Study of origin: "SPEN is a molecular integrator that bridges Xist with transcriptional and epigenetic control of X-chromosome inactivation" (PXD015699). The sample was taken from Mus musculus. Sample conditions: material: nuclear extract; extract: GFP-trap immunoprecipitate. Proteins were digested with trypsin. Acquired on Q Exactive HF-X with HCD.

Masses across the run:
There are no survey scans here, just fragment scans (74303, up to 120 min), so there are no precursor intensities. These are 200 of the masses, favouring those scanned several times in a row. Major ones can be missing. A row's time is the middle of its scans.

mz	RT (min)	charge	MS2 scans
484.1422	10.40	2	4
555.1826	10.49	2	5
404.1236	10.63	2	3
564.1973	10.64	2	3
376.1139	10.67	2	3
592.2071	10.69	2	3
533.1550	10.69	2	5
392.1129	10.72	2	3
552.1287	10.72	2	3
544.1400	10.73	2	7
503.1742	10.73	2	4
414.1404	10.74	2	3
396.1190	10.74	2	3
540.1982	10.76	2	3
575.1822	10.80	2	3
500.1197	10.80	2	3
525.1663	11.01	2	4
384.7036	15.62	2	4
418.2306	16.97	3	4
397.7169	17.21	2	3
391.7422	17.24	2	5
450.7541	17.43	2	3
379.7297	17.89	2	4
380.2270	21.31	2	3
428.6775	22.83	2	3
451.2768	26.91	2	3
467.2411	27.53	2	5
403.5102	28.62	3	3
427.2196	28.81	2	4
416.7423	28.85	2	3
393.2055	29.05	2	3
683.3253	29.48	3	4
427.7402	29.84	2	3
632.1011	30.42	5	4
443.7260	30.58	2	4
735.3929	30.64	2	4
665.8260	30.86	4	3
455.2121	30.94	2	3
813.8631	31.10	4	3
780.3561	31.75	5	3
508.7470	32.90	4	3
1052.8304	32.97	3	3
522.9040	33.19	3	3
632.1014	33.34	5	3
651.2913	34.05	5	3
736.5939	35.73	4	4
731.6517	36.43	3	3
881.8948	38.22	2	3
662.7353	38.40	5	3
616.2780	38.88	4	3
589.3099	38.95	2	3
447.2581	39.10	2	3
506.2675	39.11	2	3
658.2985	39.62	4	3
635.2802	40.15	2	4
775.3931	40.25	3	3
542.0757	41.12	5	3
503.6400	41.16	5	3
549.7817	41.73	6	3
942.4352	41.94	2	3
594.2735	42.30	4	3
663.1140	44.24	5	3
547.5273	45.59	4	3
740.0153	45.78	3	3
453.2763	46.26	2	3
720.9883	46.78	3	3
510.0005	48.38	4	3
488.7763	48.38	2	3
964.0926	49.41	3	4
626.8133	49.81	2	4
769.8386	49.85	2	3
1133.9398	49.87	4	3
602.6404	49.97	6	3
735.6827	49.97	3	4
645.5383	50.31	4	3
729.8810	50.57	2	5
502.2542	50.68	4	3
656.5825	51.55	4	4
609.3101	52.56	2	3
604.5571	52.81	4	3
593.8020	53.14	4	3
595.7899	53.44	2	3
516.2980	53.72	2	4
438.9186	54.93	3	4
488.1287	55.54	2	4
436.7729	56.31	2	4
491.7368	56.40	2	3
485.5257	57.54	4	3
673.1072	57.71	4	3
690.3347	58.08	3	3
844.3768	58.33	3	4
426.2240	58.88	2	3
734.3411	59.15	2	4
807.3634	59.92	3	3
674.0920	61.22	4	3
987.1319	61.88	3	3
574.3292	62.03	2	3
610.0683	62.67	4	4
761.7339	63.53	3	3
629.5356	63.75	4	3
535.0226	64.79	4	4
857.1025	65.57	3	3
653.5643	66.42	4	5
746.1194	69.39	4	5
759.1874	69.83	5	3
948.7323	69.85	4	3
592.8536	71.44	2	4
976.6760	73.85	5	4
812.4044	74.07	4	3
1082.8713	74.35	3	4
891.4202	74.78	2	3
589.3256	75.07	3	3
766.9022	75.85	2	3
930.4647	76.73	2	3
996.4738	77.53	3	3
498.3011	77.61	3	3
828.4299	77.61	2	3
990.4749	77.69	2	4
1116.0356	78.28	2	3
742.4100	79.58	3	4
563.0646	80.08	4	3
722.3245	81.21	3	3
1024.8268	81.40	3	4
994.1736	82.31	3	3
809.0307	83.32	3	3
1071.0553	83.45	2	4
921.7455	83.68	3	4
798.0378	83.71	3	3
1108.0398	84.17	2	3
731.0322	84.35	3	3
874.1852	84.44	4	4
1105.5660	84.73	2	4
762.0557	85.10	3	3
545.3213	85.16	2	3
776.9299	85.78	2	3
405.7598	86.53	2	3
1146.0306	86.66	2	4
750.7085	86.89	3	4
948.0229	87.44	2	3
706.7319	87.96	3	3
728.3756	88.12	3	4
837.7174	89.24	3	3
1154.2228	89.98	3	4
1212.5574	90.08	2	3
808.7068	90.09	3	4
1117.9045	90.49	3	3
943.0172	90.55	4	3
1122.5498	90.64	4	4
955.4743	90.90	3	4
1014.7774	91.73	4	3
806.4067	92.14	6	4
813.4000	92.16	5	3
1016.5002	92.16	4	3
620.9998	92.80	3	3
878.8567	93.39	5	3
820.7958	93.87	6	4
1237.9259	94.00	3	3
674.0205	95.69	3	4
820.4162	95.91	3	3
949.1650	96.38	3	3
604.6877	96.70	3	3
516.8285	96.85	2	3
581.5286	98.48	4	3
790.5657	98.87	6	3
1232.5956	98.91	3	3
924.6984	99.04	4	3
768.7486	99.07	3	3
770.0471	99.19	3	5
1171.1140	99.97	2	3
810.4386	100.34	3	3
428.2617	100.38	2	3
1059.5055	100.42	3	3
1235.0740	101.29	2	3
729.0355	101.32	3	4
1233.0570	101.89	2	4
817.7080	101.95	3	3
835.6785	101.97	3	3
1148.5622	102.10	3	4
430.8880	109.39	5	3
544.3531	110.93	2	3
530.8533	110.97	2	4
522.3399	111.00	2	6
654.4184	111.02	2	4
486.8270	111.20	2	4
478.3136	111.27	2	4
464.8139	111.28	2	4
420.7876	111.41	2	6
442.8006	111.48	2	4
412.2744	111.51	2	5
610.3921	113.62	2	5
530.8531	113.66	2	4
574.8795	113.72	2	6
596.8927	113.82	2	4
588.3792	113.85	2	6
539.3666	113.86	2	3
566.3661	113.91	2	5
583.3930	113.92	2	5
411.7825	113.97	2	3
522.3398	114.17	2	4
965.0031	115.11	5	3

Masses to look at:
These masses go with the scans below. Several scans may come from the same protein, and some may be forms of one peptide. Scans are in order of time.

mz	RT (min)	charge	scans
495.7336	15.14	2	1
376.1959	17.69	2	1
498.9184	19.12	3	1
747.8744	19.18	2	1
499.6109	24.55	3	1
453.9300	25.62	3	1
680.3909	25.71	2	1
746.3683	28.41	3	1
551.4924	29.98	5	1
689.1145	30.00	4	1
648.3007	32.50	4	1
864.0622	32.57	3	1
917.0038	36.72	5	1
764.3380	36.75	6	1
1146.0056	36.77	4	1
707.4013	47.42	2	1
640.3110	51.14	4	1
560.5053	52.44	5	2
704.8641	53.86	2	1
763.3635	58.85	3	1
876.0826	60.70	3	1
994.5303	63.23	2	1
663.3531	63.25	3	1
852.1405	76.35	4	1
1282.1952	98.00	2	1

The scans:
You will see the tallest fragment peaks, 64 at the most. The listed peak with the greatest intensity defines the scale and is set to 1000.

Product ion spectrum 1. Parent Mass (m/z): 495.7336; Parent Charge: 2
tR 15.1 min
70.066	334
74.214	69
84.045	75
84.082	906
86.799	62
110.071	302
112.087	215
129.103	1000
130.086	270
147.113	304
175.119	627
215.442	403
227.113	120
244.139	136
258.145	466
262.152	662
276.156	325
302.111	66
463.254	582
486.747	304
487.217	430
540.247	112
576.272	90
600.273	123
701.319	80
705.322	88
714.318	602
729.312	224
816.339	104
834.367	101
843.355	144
Proposed peptide: REEGQESR, probability 99%
Source protein: RNA binding motif protein 6 (Rbm6, S4R1W5)
Explained peaks: immonium E-H2O (84.045); immonium R-NH3 (112.087); y1 (175.119); y2-H2O (244.139); y2 (262.152); p-NH3^2 (487.217); y5 (576.272); b5 (600.273); a6 (701.319); y6 (705.322); b6 (729.312); b7 (816.339); y7 (834.367)

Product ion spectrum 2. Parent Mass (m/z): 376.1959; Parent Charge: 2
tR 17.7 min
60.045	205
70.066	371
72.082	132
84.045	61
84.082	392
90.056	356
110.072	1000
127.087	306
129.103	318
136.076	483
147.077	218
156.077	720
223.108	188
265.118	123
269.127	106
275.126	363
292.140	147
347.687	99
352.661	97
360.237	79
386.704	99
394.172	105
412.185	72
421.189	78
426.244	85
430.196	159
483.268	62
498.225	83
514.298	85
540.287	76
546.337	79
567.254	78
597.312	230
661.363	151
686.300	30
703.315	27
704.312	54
Proposed peptide: GPGGGPPGR, probability 99%
Source protein: RNA binding motif protein 6 (Rbm6, S4R1W5)
Explained peaks: immonium P (70.066); a2 (127.087); b4 (269.127); y8^2 (347.687); y4 (426.244); y5 (483.268); y6 (540.287); y7 (597.312)

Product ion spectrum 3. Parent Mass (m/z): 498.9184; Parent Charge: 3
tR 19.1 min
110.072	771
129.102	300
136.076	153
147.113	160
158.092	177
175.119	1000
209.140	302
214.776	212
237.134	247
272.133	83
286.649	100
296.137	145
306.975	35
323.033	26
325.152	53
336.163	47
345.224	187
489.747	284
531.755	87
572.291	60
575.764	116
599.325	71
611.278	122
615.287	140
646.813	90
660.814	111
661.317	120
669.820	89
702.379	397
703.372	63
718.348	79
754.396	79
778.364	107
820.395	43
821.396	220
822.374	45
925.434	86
Proposed peptide: RQSNETYRDAVR, probability 90%
Source protein: RNA binding motif protein 6 (Rbm6, S4R1W5)
Explained peaks: immonium Y (136.076); y1-NH3 (158.092); y1 (175.119); y3 (345.224); b9^2 (575.764); y5-NH3 (599.325); b10^2 (611.278); b5 (615.287); b11^2 (660.814); y11-NH3^2 (661.317); y11^2 (669.820)

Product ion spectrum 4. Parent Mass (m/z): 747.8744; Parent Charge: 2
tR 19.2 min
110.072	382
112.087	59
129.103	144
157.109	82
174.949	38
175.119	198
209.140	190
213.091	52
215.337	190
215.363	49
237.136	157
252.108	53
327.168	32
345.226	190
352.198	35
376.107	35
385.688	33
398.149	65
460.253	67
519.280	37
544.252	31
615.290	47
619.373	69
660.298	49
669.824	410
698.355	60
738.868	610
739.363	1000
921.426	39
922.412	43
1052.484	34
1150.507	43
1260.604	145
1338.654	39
Same neutral mass as scan 3, in a different charge state and at about the same time. The peaks in common include scan 3's b5, y1, y3 and y11^2.
Proposed peptide: RQSNETYRDAVR, probability 90%
Source protein: RNA binding motif protein 6 (Rbm6, S4R1W5)
Explained peaks: immonium R-NH3 (112.087); y1-H2O (157.109); y1 (175.119); y3 (345.226); y4 (460.253); b5 (615.290); y11^2 (669.824); p-H2O^2 (738.868); p-NH3^2 (739.363); b9 (1150.507); y11 (1338.654)

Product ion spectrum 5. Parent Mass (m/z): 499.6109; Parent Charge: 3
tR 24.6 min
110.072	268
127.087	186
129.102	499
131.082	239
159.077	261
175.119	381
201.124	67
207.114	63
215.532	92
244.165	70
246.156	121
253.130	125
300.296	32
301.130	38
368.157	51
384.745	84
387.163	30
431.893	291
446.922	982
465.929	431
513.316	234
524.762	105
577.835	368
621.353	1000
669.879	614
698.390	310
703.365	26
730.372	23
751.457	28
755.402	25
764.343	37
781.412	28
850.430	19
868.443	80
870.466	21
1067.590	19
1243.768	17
Proposed peptide: TGPSEEKPNRLIR, probability 99%
Source protein: RNA binding motif protein 6 (Rbm6, S4R1W5)
Explained peaks: a2 (131.082); b2 (159.077); y1 (175.119); y6^2 (384.745); y11^3 (446.922); y12^3 (465.929); y8^2 (513.316); y9^2 (577.835); y10^2 (621.353); y11^2 (669.879); y12^2 (698.390); y6-NH3 (751.457)

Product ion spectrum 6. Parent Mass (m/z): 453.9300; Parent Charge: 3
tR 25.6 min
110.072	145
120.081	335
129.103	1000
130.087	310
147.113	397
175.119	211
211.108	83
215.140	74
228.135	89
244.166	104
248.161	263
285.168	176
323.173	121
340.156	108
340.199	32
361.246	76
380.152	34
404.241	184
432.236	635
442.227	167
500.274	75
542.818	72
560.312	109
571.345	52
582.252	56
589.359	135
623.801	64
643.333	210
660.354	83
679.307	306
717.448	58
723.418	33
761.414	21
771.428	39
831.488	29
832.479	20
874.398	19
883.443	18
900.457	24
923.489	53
Proposed peptide: RQFPNKEVLTK, probability 99%
Source protein: RNA binding motif protein 6 (Rbm6, S4R1W5)
Explained peaks: immonium F (120.081); y1-H2O (129.103); y1-NH3 (130.087); y1 (147.113); int LT (215.140); y2 (248.161); b2 (285.168); int PNK (340.199); y3 (361.246); a3 (404.241); b3 (432.236); b7-NH3^2 (442.227); b8^2 (500.274); y5-H2O (571.345); y5 (589.359); b5 (643.333); y6 (717.448); b6 (771.428); y7 (831.488); b7-NH3 (883.443)

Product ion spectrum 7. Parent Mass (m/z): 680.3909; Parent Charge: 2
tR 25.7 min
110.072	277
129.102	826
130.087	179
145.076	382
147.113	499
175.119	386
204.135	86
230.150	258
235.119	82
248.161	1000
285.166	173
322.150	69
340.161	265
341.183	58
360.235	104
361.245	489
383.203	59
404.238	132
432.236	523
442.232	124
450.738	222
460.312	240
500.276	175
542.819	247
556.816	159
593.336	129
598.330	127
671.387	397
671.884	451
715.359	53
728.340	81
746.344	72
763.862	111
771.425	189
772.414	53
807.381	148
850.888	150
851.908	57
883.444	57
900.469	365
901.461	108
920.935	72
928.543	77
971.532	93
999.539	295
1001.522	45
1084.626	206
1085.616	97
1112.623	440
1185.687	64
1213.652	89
The same neutral mass as scan 6, at another charge and at about the same time. The peaks in common include that scan's b2, b3, b6, b8^2, y1, y2 and y3.
Proposed peptide: RQFPNKEVLTK, probability 99%
Source protein: RNA binding motif protein 6 (Rbm6, S4R1W5)
Explained peaks: y1-H2O (129.102); y1-NH3 (130.087); y1 (147.113); y2-H2O (230.150); y2 (248.161); b2 (285.166); y3 (361.245); a3 (404.238); b3 (432.236); b7^2 (450.738); y4 (460.312); b8^2 (500.276); b9^2 (556.816); y10-H2O^2 (593.336); b10-H2O^2 (598.330); p-H2O^2 (671.387); p-NH3^2 (671.884); b6 (771.425); b7-NH3 (883.444); b7 (900.469); y8 (928.543); b8 (999.539); a9 (1084.626); b9 (1112.623)

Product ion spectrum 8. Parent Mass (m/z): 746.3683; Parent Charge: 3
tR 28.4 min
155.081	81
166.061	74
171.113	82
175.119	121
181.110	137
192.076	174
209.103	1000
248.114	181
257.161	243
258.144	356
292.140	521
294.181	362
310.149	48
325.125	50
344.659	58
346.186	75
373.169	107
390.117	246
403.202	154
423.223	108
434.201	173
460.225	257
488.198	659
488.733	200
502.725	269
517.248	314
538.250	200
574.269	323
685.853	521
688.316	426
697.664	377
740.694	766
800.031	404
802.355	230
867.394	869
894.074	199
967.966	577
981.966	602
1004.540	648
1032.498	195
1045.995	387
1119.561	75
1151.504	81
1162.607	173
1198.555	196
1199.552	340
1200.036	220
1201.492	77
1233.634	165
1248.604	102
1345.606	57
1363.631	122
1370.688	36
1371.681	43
Proposed peptide: REESIHDHAMERPAFGVQK, probability 90%
Source protein: RNA binding motif protein 6 (Rbm6, S4R1W5)
Explained peaks: y2-H2O (257.161); y2-NH3 (258.144); b7^2 (434.201); b8^2 (502.725); b9^2 (538.250); y12^2 (685.853); p-NH3^3 (740.694); b7 (867.394); y17-NH3^2 (967.966); b17^2 (981.966); b18^2 (1045.995); y10 (1162.607); y11 (1233.634); y12 (1370.688); y12 13C (1371.681)

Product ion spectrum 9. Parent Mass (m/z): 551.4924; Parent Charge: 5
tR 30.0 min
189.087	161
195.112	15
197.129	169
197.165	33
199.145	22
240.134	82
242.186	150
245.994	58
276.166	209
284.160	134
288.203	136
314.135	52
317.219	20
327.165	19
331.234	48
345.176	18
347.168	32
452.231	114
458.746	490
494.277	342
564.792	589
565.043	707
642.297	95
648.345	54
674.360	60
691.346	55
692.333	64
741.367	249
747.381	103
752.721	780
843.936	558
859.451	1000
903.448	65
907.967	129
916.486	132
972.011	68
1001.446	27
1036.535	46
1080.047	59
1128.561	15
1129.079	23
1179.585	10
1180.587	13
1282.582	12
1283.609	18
Proposed peptide: TSIPVPSEKQPNQPRPADKEHELR, probability 90%
Source protein: RNA binding motif protein 6 (Rbm6, S4R1W5)
Explained peaks: b2 (189.087); b3-H2O (284.160); y2 (288.203); int PSE (314.135); int SEK-H2O (327.165); int SEK (345.176); y11^2 (674.360); y19^3 (752.721); y14^2 (843.936); y15^2 (907.967); b18^2 (972.011); y17^2 (1036.535); y18^2 (1080.047)

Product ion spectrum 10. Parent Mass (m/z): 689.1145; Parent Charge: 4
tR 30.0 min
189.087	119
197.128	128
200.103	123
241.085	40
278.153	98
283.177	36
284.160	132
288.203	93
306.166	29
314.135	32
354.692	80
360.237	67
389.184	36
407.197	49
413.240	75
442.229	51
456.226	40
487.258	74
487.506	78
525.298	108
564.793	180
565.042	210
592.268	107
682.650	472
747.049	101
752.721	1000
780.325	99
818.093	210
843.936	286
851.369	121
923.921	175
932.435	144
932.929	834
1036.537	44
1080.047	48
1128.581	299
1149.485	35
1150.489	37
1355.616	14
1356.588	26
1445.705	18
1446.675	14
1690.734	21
Same neutral mass as scan 9, in a different charge state and at about the same time. The peaks in common include that scan's b2, y2, y14^2, y17^2, y18^2 and y19^3.
Proposed peptide: TSIPVPSEKQPNQPRPADKEHELR, probability 90%
Source protein: RNA binding motif protein 6 (Rbm6, S4R1W5)
Explained peaks: b2 (189.087); b3-H2O (284.160); y2 (288.203); int PSE (314.135); int PSEK (442.229); y19^3 (752.721); y21^3 (818.093); y14^2 (843.936); y17^2 (1036.537); y18^2 (1080.047); y19^2 (1128.581)

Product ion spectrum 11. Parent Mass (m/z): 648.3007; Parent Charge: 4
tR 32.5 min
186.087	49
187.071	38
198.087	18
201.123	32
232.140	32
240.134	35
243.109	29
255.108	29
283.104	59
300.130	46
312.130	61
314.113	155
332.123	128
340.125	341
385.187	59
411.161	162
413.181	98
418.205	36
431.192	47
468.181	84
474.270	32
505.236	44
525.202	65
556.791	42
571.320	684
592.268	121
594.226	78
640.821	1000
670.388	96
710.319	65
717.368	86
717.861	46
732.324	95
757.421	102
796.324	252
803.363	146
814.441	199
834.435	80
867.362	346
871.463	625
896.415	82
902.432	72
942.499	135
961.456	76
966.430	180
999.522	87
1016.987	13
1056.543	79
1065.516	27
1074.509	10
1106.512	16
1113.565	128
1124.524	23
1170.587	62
Proposed peptide: DAQQDLQDQDYRTGPSEEKPNR, probability 60%
Source protein: RNA binding motif protein 6 (Rbm6, S4R1W5), if the peptide is right
Explained peaks: b2 (187.071); y12^2 (717.368); y15^2 (896.415); y17^2 (1016.987); y18^2 (1074.509)

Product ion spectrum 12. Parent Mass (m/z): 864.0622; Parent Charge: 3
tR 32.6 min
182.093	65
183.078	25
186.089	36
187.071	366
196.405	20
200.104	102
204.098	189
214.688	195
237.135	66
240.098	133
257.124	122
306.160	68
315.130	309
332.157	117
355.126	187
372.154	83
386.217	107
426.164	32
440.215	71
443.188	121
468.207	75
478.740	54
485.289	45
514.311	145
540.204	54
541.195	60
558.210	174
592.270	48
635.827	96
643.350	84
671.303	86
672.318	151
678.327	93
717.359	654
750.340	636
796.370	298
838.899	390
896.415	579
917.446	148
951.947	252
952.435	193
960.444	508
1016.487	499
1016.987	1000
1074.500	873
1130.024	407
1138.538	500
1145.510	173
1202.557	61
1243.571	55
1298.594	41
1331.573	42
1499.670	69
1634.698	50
Proposed peptide: DAQQDLQDQDYRTGPSEEKPNR, probability 99%
Source protein: RNA binding motif protein 6 (Rbm6, S4R1W5)
Explained peaks: b2 (187.071); int AQ (200.104); int QQ (257.124); b3 (315.130); int QQD (372.154); y3 (386.217); b4-NH3 (426.164); b4 (443.188); y8^2 (478.740); y4 (514.311); b5-H2O (540.204); b5 (558.210); y11^2 (635.827); y5 (643.350); b6 (671.303); y12^2 (717.359); y14^2 (838.899); y15^2 (896.415); y16^2 (960.444); y17^2 (1016.987); y18^2 (1074.500); y19-NH3^2 (1130.024); y19^2 (1138.538); y20^2 (1202.557); b14 (1634.698)

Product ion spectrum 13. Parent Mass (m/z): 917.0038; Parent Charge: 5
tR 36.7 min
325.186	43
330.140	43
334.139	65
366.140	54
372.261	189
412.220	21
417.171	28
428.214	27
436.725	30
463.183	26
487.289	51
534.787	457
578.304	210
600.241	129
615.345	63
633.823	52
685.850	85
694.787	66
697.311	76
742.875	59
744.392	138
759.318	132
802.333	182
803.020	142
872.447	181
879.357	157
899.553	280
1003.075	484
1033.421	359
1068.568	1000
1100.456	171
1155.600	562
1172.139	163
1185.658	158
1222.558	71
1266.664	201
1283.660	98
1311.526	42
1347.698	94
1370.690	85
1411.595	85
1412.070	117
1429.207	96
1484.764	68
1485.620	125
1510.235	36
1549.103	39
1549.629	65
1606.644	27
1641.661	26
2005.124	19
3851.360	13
Proposed peptide: GEFEHSETREGETQSGTFEHESQSDFQNSQSPVQEQDKPK, probability 90%
Source protein: RNA binding motif protein 6 (Rbm6, S4R1W5)
Explained peaks: int PVQ (325.186); int QNS (330.140); b3 (334.139); y3 (372.261); int QSPV (412.220); int NSQS (417.171); y7-NH3^2 (428.214); y7^2 (436.725); b4 (463.183); y4 (487.289); y9^2 (534.787); y10^2 (578.304); b5 (600.241); y5 (615.345); y11-NH3^2 (633.823); y12^2 (685.850); b12^2 (694.787); int PVQEQD (697.311); y13^2 (742.875); y6 (744.392); b20^3 (759.318); b21^3 (802.333); y7 (872.447); y9 (1068.568); y10 (1155.600); y11 (1283.660); y12 (1370.690)

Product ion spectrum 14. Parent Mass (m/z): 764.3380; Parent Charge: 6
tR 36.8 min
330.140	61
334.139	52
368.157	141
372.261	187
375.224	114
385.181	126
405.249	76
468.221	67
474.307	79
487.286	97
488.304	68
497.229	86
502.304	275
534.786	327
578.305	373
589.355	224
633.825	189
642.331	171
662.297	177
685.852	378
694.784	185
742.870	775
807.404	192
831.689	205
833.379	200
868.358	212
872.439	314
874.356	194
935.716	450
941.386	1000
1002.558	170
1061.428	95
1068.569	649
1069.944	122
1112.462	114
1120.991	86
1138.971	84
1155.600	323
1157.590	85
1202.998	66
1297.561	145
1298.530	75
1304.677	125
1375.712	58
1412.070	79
Same neutral mass as scan 13, in a different charge state and at about the same time. Shared peaks include scan 13's y4, y7, y9, y9^2, y10, y10^2, y12^2 and y13^2.
Proposed peptide: GEFEHSETREGETQSGTFEHESQSDFQNSQSPVQEQDKPK, probability 90%
Source protein: RNA binding motif protein 6 (Rbm6, S4R1W5)
Explained peaks: int QNS (330.140); b3 (334.139); y3 (372.261); y4 (487.286); y9^2 (534.786); y10^2 (578.305); y11-NH3^2 (633.825); y11^2 (642.331); y12^2 (685.852); b12^2 (694.784); y13^2 (742.870); y7 (872.439); b25^3 (941.386); b19-NH3^2 (1061.428); y9 (1068.569); b19^2 (1069.944); y10 (1155.600); b21^2 (1202.998)

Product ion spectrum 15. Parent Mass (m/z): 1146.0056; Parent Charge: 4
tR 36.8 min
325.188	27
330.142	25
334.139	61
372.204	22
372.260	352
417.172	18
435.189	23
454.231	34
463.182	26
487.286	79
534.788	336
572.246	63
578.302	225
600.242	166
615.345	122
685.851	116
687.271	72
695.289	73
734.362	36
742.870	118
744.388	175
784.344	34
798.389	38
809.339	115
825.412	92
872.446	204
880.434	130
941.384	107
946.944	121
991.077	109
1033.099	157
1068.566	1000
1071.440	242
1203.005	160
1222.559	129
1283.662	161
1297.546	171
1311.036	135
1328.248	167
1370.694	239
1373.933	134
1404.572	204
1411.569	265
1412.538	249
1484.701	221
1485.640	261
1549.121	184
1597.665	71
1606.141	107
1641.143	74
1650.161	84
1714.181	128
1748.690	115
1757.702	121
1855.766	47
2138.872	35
Same neutral mass as scan 14, at another charge and at about the same time. The peaks in common include that scan's y3, y4, y7, y9, y9^2, y10^2, y12^2 and y13^2.
Proposed peptide: GEFEHSETREGETQSGTFEHESQSDFQNSQSPVQEQDKPK, probability 90%
Source protein: RNA binding motif protein 6 (Rbm6, S4R1W5)
Explained peaks: int PVQ (325.188); int QNS (330.142); b3 (334.139); y3 (372.260); int NSQS (417.172); a4 (435.189); int PVQE (454.231); b4 (463.182); y4 (487.286); y9^2 (534.788); a5 (572.246); y10^2 (578.302); b5 (600.242); y5 (615.345); y12^2 (685.851); b6 (687.271); y13-NH3^2 (734.362); y13^2 (742.870); y6 (744.388); y14-NH3^2 (798.389); b14^2 (809.339); y7 (872.446); y15^2 (880.434); b25^3 (941.384); b27^3 (1033.099); y9 (1068.566); b21^2 (1203.005); y11 (1283.662); y12 (1370.694); b25^2 (1411.569); b27^2 (1549.121); b28^2 (1606.141); b29-NH3^2 (1641.143); b31-NH3^2 (1748.690); b19 (2138.872)

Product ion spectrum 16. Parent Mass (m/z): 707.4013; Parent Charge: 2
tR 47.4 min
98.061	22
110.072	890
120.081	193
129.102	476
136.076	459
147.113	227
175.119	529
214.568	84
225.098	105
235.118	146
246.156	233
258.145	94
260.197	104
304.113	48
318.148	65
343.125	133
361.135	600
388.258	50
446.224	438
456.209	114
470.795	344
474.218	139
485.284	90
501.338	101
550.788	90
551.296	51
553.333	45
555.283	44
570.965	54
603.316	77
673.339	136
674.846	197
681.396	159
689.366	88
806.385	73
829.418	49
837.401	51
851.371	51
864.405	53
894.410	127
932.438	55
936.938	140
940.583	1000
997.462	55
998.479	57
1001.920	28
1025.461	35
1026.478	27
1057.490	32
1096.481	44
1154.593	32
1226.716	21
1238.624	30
Proposed peptide: TSDGIPVKDLQLK, probability 99%
Source protein: RNA binding motif protein 6 (Rbm6, S4R1W5)
Explained peaks: y1-H2O (129.102); y1 (147.113); y2 (260.197); b3 (304.113); b4-H2O (343.125); b4 (361.135); y3 (388.258); a5 (446.224); b5-H2O (456.209); y8^2 (470.795); b5 (474.218); y4 (501.338); int PVKDL (553.333); int PVKDLQ (681.396); y8 (940.583)

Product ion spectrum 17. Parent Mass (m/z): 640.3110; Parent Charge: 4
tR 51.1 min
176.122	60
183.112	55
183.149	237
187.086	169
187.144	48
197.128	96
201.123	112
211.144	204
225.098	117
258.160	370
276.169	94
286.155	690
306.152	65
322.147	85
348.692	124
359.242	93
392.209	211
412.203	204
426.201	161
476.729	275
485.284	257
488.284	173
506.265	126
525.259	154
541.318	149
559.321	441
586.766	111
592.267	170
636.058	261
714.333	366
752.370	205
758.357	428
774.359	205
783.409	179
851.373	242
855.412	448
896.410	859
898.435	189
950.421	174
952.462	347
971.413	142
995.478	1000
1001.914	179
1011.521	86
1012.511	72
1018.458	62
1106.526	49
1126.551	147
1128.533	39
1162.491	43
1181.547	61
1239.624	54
Proposed peptide: NRTGPMGHTYGFIDLDSHAEALR, probability 99%
Source protein: RNA binding motif protein 6 (Rbm6, S4R1W5)
Explained peaks: y6^2 (348.692); y3 (359.242); y7^2 (392.209); b8^2 (426.201); b9^2 (476.729); y4 (488.284); y9^2 (506.265); y5-H2O (541.318); y5 (559.321); b11^2 (586.766); p-NH3^4 (636.058); b7 (714.333); b14^2 (774.359); y7 (783.409); y8 (898.435); y9 (1011.521); y10 (1126.551); y11 (1239.624)

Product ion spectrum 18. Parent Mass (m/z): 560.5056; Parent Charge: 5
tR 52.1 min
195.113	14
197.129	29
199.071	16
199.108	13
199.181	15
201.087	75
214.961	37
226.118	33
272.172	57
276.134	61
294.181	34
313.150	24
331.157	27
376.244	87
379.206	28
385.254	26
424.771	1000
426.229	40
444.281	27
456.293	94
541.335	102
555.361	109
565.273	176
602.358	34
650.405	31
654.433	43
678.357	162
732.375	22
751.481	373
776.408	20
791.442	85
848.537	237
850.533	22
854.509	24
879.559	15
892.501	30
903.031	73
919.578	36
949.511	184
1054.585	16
Proposed peptide: FQESTSEGKPPLEDVFKKPLPPTVK, probability 90%
Source protein: RNA binding motif protein 6 (Rbm6, S4R1W5)
Explained peaks: b2 (276.134); y7^2 (376.244); y4 (444.281); y5 (541.335); y16^3 (602.358); y7 (751.481); y15^2 (854.509); y8 (879.559); y16^2 (903.031)
Probable second peptide in the scan: EAAPPVVAIPR (2+, m/z 560.33): b2 (201.087); y2 (272.172); y3 (385.254); y4 (456.293); y5 (555.361); y6 (654.433); y8 (848.537); y9 (919.578)

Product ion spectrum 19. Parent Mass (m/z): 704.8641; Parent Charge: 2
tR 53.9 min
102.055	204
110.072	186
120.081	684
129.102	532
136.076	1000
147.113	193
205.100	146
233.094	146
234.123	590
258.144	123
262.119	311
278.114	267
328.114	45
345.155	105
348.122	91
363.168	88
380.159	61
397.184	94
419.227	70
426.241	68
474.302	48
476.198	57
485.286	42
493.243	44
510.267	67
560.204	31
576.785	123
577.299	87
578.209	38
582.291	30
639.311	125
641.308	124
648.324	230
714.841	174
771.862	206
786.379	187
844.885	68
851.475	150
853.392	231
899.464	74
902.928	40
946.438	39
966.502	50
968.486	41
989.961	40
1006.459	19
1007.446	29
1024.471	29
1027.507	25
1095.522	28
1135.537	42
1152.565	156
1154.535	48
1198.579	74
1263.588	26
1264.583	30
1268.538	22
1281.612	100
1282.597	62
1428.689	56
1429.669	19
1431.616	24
Proposed peptide: LPGNQIFGYGQSK, probability 99%
Source protein: RNA binding motif protein 6 (Rbm6, S4R1W5)
Explained peaks: immonium F (120.081); y1-H2O (129.102); immonium Y (136.076); y1 (147.113); int GYG (278.114); int PGNQ (397.184); y4 (419.227); b5-NH3 (493.243); b5 (510.267); y5 (582.291); y6 (639.311); y12^2 (648.324); y7 (786.379); y8 (899.464); y11 (1198.579)
Probable second peptide in the scan: NFTMDTESSVYNFEGEDYREKQK (4+, m/z 705.06): b2 (262.119); b3 (363.168); y6 (851.475); y7 (966.502); y9 (1152.565); y10 (1281.612)

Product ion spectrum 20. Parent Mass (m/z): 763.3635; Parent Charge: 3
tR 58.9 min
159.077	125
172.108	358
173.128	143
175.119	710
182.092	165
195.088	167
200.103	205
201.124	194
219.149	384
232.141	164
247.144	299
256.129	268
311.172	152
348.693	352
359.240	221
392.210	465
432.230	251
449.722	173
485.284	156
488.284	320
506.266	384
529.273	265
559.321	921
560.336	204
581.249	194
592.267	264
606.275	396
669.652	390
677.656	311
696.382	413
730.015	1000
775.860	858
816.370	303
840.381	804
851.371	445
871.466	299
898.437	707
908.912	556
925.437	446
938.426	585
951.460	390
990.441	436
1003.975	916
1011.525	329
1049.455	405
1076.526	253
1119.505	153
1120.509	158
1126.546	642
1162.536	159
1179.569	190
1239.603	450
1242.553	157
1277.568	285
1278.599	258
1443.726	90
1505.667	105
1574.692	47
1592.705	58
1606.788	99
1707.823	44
Relative to scan 17, the neutral mass is about 270.15 Da lighter. The peaks in common include that scan's y4, y5, y6^2, y7^2, y8, y9, y9^2 and y10.
Proposed peptide: TGPMGHTYGFIDLDSHAEALR, probability 99%
Source protein: RNA binding motif protein 6 (Rbm6, S4R1W5)
Explained peaks: b2 (159.077); y1 (175.119); b3 (256.129); y6^2 (348.693); y3 (359.240); y7^2 (392.210); y8^2 (449.722); y4 (488.284); y9^2 (506.266); y5 (559.321); b6 (581.249); y6 (696.382); y8 (898.437); y17^2 (951.460); y9 (1011.525); b10 (1049.455); y10 (1126.546); b11 (1162.536); b12 (1277.568); y13 (1443.726); b14 (1505.667); b15-H2O (1574.692); b15 (1592.705); y14 (1606.788); y15 (1707.823)

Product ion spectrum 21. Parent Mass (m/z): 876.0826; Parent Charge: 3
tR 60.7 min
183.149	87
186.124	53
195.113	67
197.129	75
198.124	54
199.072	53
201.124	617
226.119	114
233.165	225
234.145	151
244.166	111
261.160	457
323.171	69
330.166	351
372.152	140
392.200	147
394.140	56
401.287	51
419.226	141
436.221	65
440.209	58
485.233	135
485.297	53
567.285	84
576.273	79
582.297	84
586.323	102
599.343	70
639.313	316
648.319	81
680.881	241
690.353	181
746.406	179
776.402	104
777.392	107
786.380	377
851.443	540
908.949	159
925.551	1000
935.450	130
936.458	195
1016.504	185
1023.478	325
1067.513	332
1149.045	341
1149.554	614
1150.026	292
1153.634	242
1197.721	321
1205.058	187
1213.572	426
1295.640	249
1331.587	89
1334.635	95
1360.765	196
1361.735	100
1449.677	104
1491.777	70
Against scan 19, the neutral mass is about 1217.51 Da heavier. The peaks in common include that scan's y4, y5, y6, y7 and y12^2.
Proposed peptide: SIEYCDVDHRLPGNQIFGYGQSK, probability 99%
Source protein: RNA binding motif protein 6 (Rbm6, S4R1W5)
Explained peaks: b2 (201.124); y2 (234.145); b3 (330.166); y4 (419.226); y5 (582.297); y6 (639.313); y12^2 (648.319); y7 (786.380); y15^2 (851.443); y16^2 (908.949); y19^2 (1067.513); y20^2 (1149.045); y20^2 13C (1149.554); y21-NH3^2 (1205.058); y21^2 (1213.572); y12 (1295.640)
Probable second peptide in the scan: FLMYGSKPQVAEIIR (2+, m/z 876.48): b2 (261.160); b3 (392.200); y3 (401.287); y8 (925.551); y12 (1360.765)

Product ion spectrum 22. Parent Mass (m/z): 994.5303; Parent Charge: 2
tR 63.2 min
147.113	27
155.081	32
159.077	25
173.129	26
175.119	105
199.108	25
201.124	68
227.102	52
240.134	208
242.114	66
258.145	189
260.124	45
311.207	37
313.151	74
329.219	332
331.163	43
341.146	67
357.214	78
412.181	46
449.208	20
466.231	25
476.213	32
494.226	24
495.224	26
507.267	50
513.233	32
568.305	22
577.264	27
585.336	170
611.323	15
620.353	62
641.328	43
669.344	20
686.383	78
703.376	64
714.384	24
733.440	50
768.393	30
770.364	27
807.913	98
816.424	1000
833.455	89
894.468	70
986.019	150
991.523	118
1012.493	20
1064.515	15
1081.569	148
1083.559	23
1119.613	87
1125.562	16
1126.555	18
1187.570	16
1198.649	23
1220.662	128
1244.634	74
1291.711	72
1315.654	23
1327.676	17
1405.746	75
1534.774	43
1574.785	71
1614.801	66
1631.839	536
Proposed peptide: LSGVPENATKEEILNAFR, probability 99%
Source protein: RNA binding motif protein 6 (Rbm6, S4R1W5)
Explained peaks: a2 (173.129); y1 (175.119); int PE-CO (199.108); b2 (201.124); int PE (227.102); b3-H2O (240.134); b3 (258.145); a4 (329.219); int PEN (341.146); b4 (357.214); int PENA (412.181); y4 (507.267); int PENAT (513.233); y5 (620.353); int PENATK (641.328); y12^2 (703.376); y6 (733.440); b8 (768.393); y14-NH3^2 (807.913); y14^2 (816.424); y16^2 (894.468); p-NH3^2 (986.019); y8 (991.523); y9 (1119.613); y10 (1220.662); y11 (1291.711); y12 (1405.746); y13 (1534.774); y14-NH3 (1614.801); y14 (1631.839)

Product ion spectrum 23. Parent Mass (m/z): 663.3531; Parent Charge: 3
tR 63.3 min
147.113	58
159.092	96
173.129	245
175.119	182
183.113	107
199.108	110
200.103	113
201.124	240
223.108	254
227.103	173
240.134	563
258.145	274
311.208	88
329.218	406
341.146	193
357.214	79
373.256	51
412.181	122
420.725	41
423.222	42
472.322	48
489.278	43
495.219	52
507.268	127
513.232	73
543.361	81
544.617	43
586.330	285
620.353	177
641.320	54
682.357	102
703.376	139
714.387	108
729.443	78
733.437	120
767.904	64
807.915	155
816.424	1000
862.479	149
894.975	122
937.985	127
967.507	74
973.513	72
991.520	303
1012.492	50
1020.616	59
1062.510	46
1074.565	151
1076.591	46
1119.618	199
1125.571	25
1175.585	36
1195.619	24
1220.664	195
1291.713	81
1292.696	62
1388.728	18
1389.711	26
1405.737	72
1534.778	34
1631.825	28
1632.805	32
Same neutral mass as scan 22, in a different charge state and at about the same time. Recurring here: that scan's y8, y9, y10, y11, y12, y12^2, y13 and y14^2.
Proposed peptide: LSGVPENATKEEILNAFR, probability 99%
Source protein: RNA binding motif protein 6 (Rbm6, S4R1W5)
Explained peaks: a2 (173.129); y1 (175.119); b2-H2O (183.113); int PE-CO (199.108); b2 (201.124); int PE (227.103); b3-H2O (240.134); b3 (258.145); a4 (329.218); int PEN (341.146); b4 (357.214); int PENA (412.181); y4 (507.268); int PENAT (513.232); y5 (620.353); y12^2 (703.376); y6 (733.437); y13^2 (767.904); y14-NH3^2 (807.915); y14^2 (816.424); y7 (862.479); y17^2 (937.985); y8-H2O (973.513); y8 (991.520); y9 (1119.618); y10 (1220.664); y11 (1291.713); y12-NH3 (1388.728); y12 (1405.737); y13 (1534.778)

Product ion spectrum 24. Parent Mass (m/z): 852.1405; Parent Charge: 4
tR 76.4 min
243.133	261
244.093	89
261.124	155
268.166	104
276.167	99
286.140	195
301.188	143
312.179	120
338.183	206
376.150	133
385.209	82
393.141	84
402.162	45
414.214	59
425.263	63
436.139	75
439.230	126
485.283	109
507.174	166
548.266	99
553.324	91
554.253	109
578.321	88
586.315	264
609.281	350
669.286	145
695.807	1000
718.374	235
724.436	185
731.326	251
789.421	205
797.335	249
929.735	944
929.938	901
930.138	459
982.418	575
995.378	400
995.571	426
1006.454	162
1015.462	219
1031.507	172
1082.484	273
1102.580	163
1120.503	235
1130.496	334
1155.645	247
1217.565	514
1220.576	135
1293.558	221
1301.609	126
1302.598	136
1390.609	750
Proposed peptide: LSGGEQQSSDAGLFKEEGDLDFLGQQDTDYR, probability 60%
Source protein: RNA binding motif protein 6 (Rbm6, S4R1W5), if the peptide is right
Explained peaks: y2 (338.183); y9^2 (548.266); y4 (554.253); y5 (669.286); y6 (797.335); y8 (982.418); y17-NH3^2 (1006.454); b21^2 (1082.484); y23-NH3^2 (1301.609)

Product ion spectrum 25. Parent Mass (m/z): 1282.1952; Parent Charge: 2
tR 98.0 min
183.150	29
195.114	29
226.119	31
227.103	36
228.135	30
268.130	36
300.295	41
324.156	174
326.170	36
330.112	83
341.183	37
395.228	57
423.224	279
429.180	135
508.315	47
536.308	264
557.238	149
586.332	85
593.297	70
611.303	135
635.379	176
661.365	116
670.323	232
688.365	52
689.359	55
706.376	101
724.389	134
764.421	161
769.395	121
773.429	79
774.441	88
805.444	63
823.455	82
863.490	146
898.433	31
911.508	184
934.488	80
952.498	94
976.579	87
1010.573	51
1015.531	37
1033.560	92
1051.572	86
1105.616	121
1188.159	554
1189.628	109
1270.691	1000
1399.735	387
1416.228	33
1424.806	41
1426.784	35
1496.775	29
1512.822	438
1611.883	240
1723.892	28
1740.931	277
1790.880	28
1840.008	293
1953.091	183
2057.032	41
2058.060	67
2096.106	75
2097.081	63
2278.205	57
Proposed peptide: STPPEVIVEVLEPYVHLTTANVR, probability 99%
Source protein: RNA binding motif protein 6 (Rbm6, S4R1W5)
Explained peaks: int PP (195.114); int PE (227.103); b3-H2O (268.130); int PPE (324.156); int PEV (326.170); int PPEV (423.224); int PPEVI (536.308); b6-H2O (593.297); b6 (611.303); int PPEVIV (635.379); y6 (661.365); b7-H2O (706.376); b7 (724.389); y7 (774.441); b8-H2O (805.444); b8 (823.455); y8 (911.508); b9-H2O (934.488); b9 (952.498); y9 (1010.573); b10-H2O (1033.560); b10 (1051.572); y21^2 (1188.159); y11 (1270.691); y12 (1399.735); y13 (1512.822); y14 (1611.883); y15-NH3 (1723.892); y15 (1740.931); y16 (1840.008); y17 (1953.091)

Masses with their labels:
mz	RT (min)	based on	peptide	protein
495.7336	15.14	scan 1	REEGQESR	Rbm6
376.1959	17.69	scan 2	GPGGGPPGR	Rbm6
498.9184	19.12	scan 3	RQSNETYRDAVR	Rbm6
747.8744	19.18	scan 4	RQSNETYRDAVR	Rbm6
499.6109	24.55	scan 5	TGPSEEKPNRLIR	Rbm6
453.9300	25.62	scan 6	RQFPNKEVLTK	Rbm6
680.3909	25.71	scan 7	RQFPNKEVLTK	Rbm6
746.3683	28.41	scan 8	REESIHDHAMERPAFGVQK	Rbm6
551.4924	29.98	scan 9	TSIPVPSEKQPNQPRPADKEHELR	Rbm6
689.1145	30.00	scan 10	TSIPVPSEKQPNQPRPADKEHELR	Rbm6
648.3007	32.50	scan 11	DAQQDLQDQDYRTGPSEEKPNR (uncertain)	Rbm6, if the peptide is right
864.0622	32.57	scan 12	DAQQDLQDQDYRTGPSEEKPNR	Rbm6
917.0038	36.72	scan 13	GEFEHSETREGETQSGTFEHESQSDFQNSQSPVQEQDKPK	Rbm6
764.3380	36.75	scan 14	GEFEHSETREGETQSGTFEHESQSDFQNSQSPVQEQDKPK	Rbm6
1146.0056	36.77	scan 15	GEFEHSETREGETQSGTFEHESQSDFQNSQSPVQEQDKPK	Rbm6
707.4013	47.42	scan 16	TSDGIPVKDLQLK	Rbm6
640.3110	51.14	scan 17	NRTGPMGHTYGFIDLDSHAEALR	Rbm6
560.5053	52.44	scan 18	FQESTSEGKPPLEDVFKKPLPPTVK	Rbm6
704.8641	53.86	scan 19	LPGNQIFGYGQSK	Rbm6
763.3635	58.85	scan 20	TGPMGHTYGFIDLDSHAEALR	Rbm6
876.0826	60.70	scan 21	SIEYCDVDHRLPGNQIFGYGQSK	Rbm6
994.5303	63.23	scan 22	LSGVPENATKEEILNAFR	Rbm6
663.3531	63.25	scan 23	LSGVPENATKEEILNAFR	Rbm6
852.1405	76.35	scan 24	LSGGEQQSSDAGLFKEEGDLDFLGQQDTDYR (uncertain)	Rbm6, if the peptide is right
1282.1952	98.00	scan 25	STPPEVIVEVLEPYVHLTTANVR	Rbm6

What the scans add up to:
- Scans 1, 2, 3, 4, 5, 6, 7, 8, 9, 10, 12, 13, 14, 15, 16, 17, 18, 19, 20, 21, 22, 23 and 25: 17 peptides of RNA binding motif protein 6 (Rbm6, S4R1W5). These scans cover residues 313-371, 403-425, 435-490, 579-602, 604-611, 663-685, 689-711, 860-884, 957-967, 1084-1092 and 1096-1107 of its 1118 residues. Scans 11 and 24 may belong here too.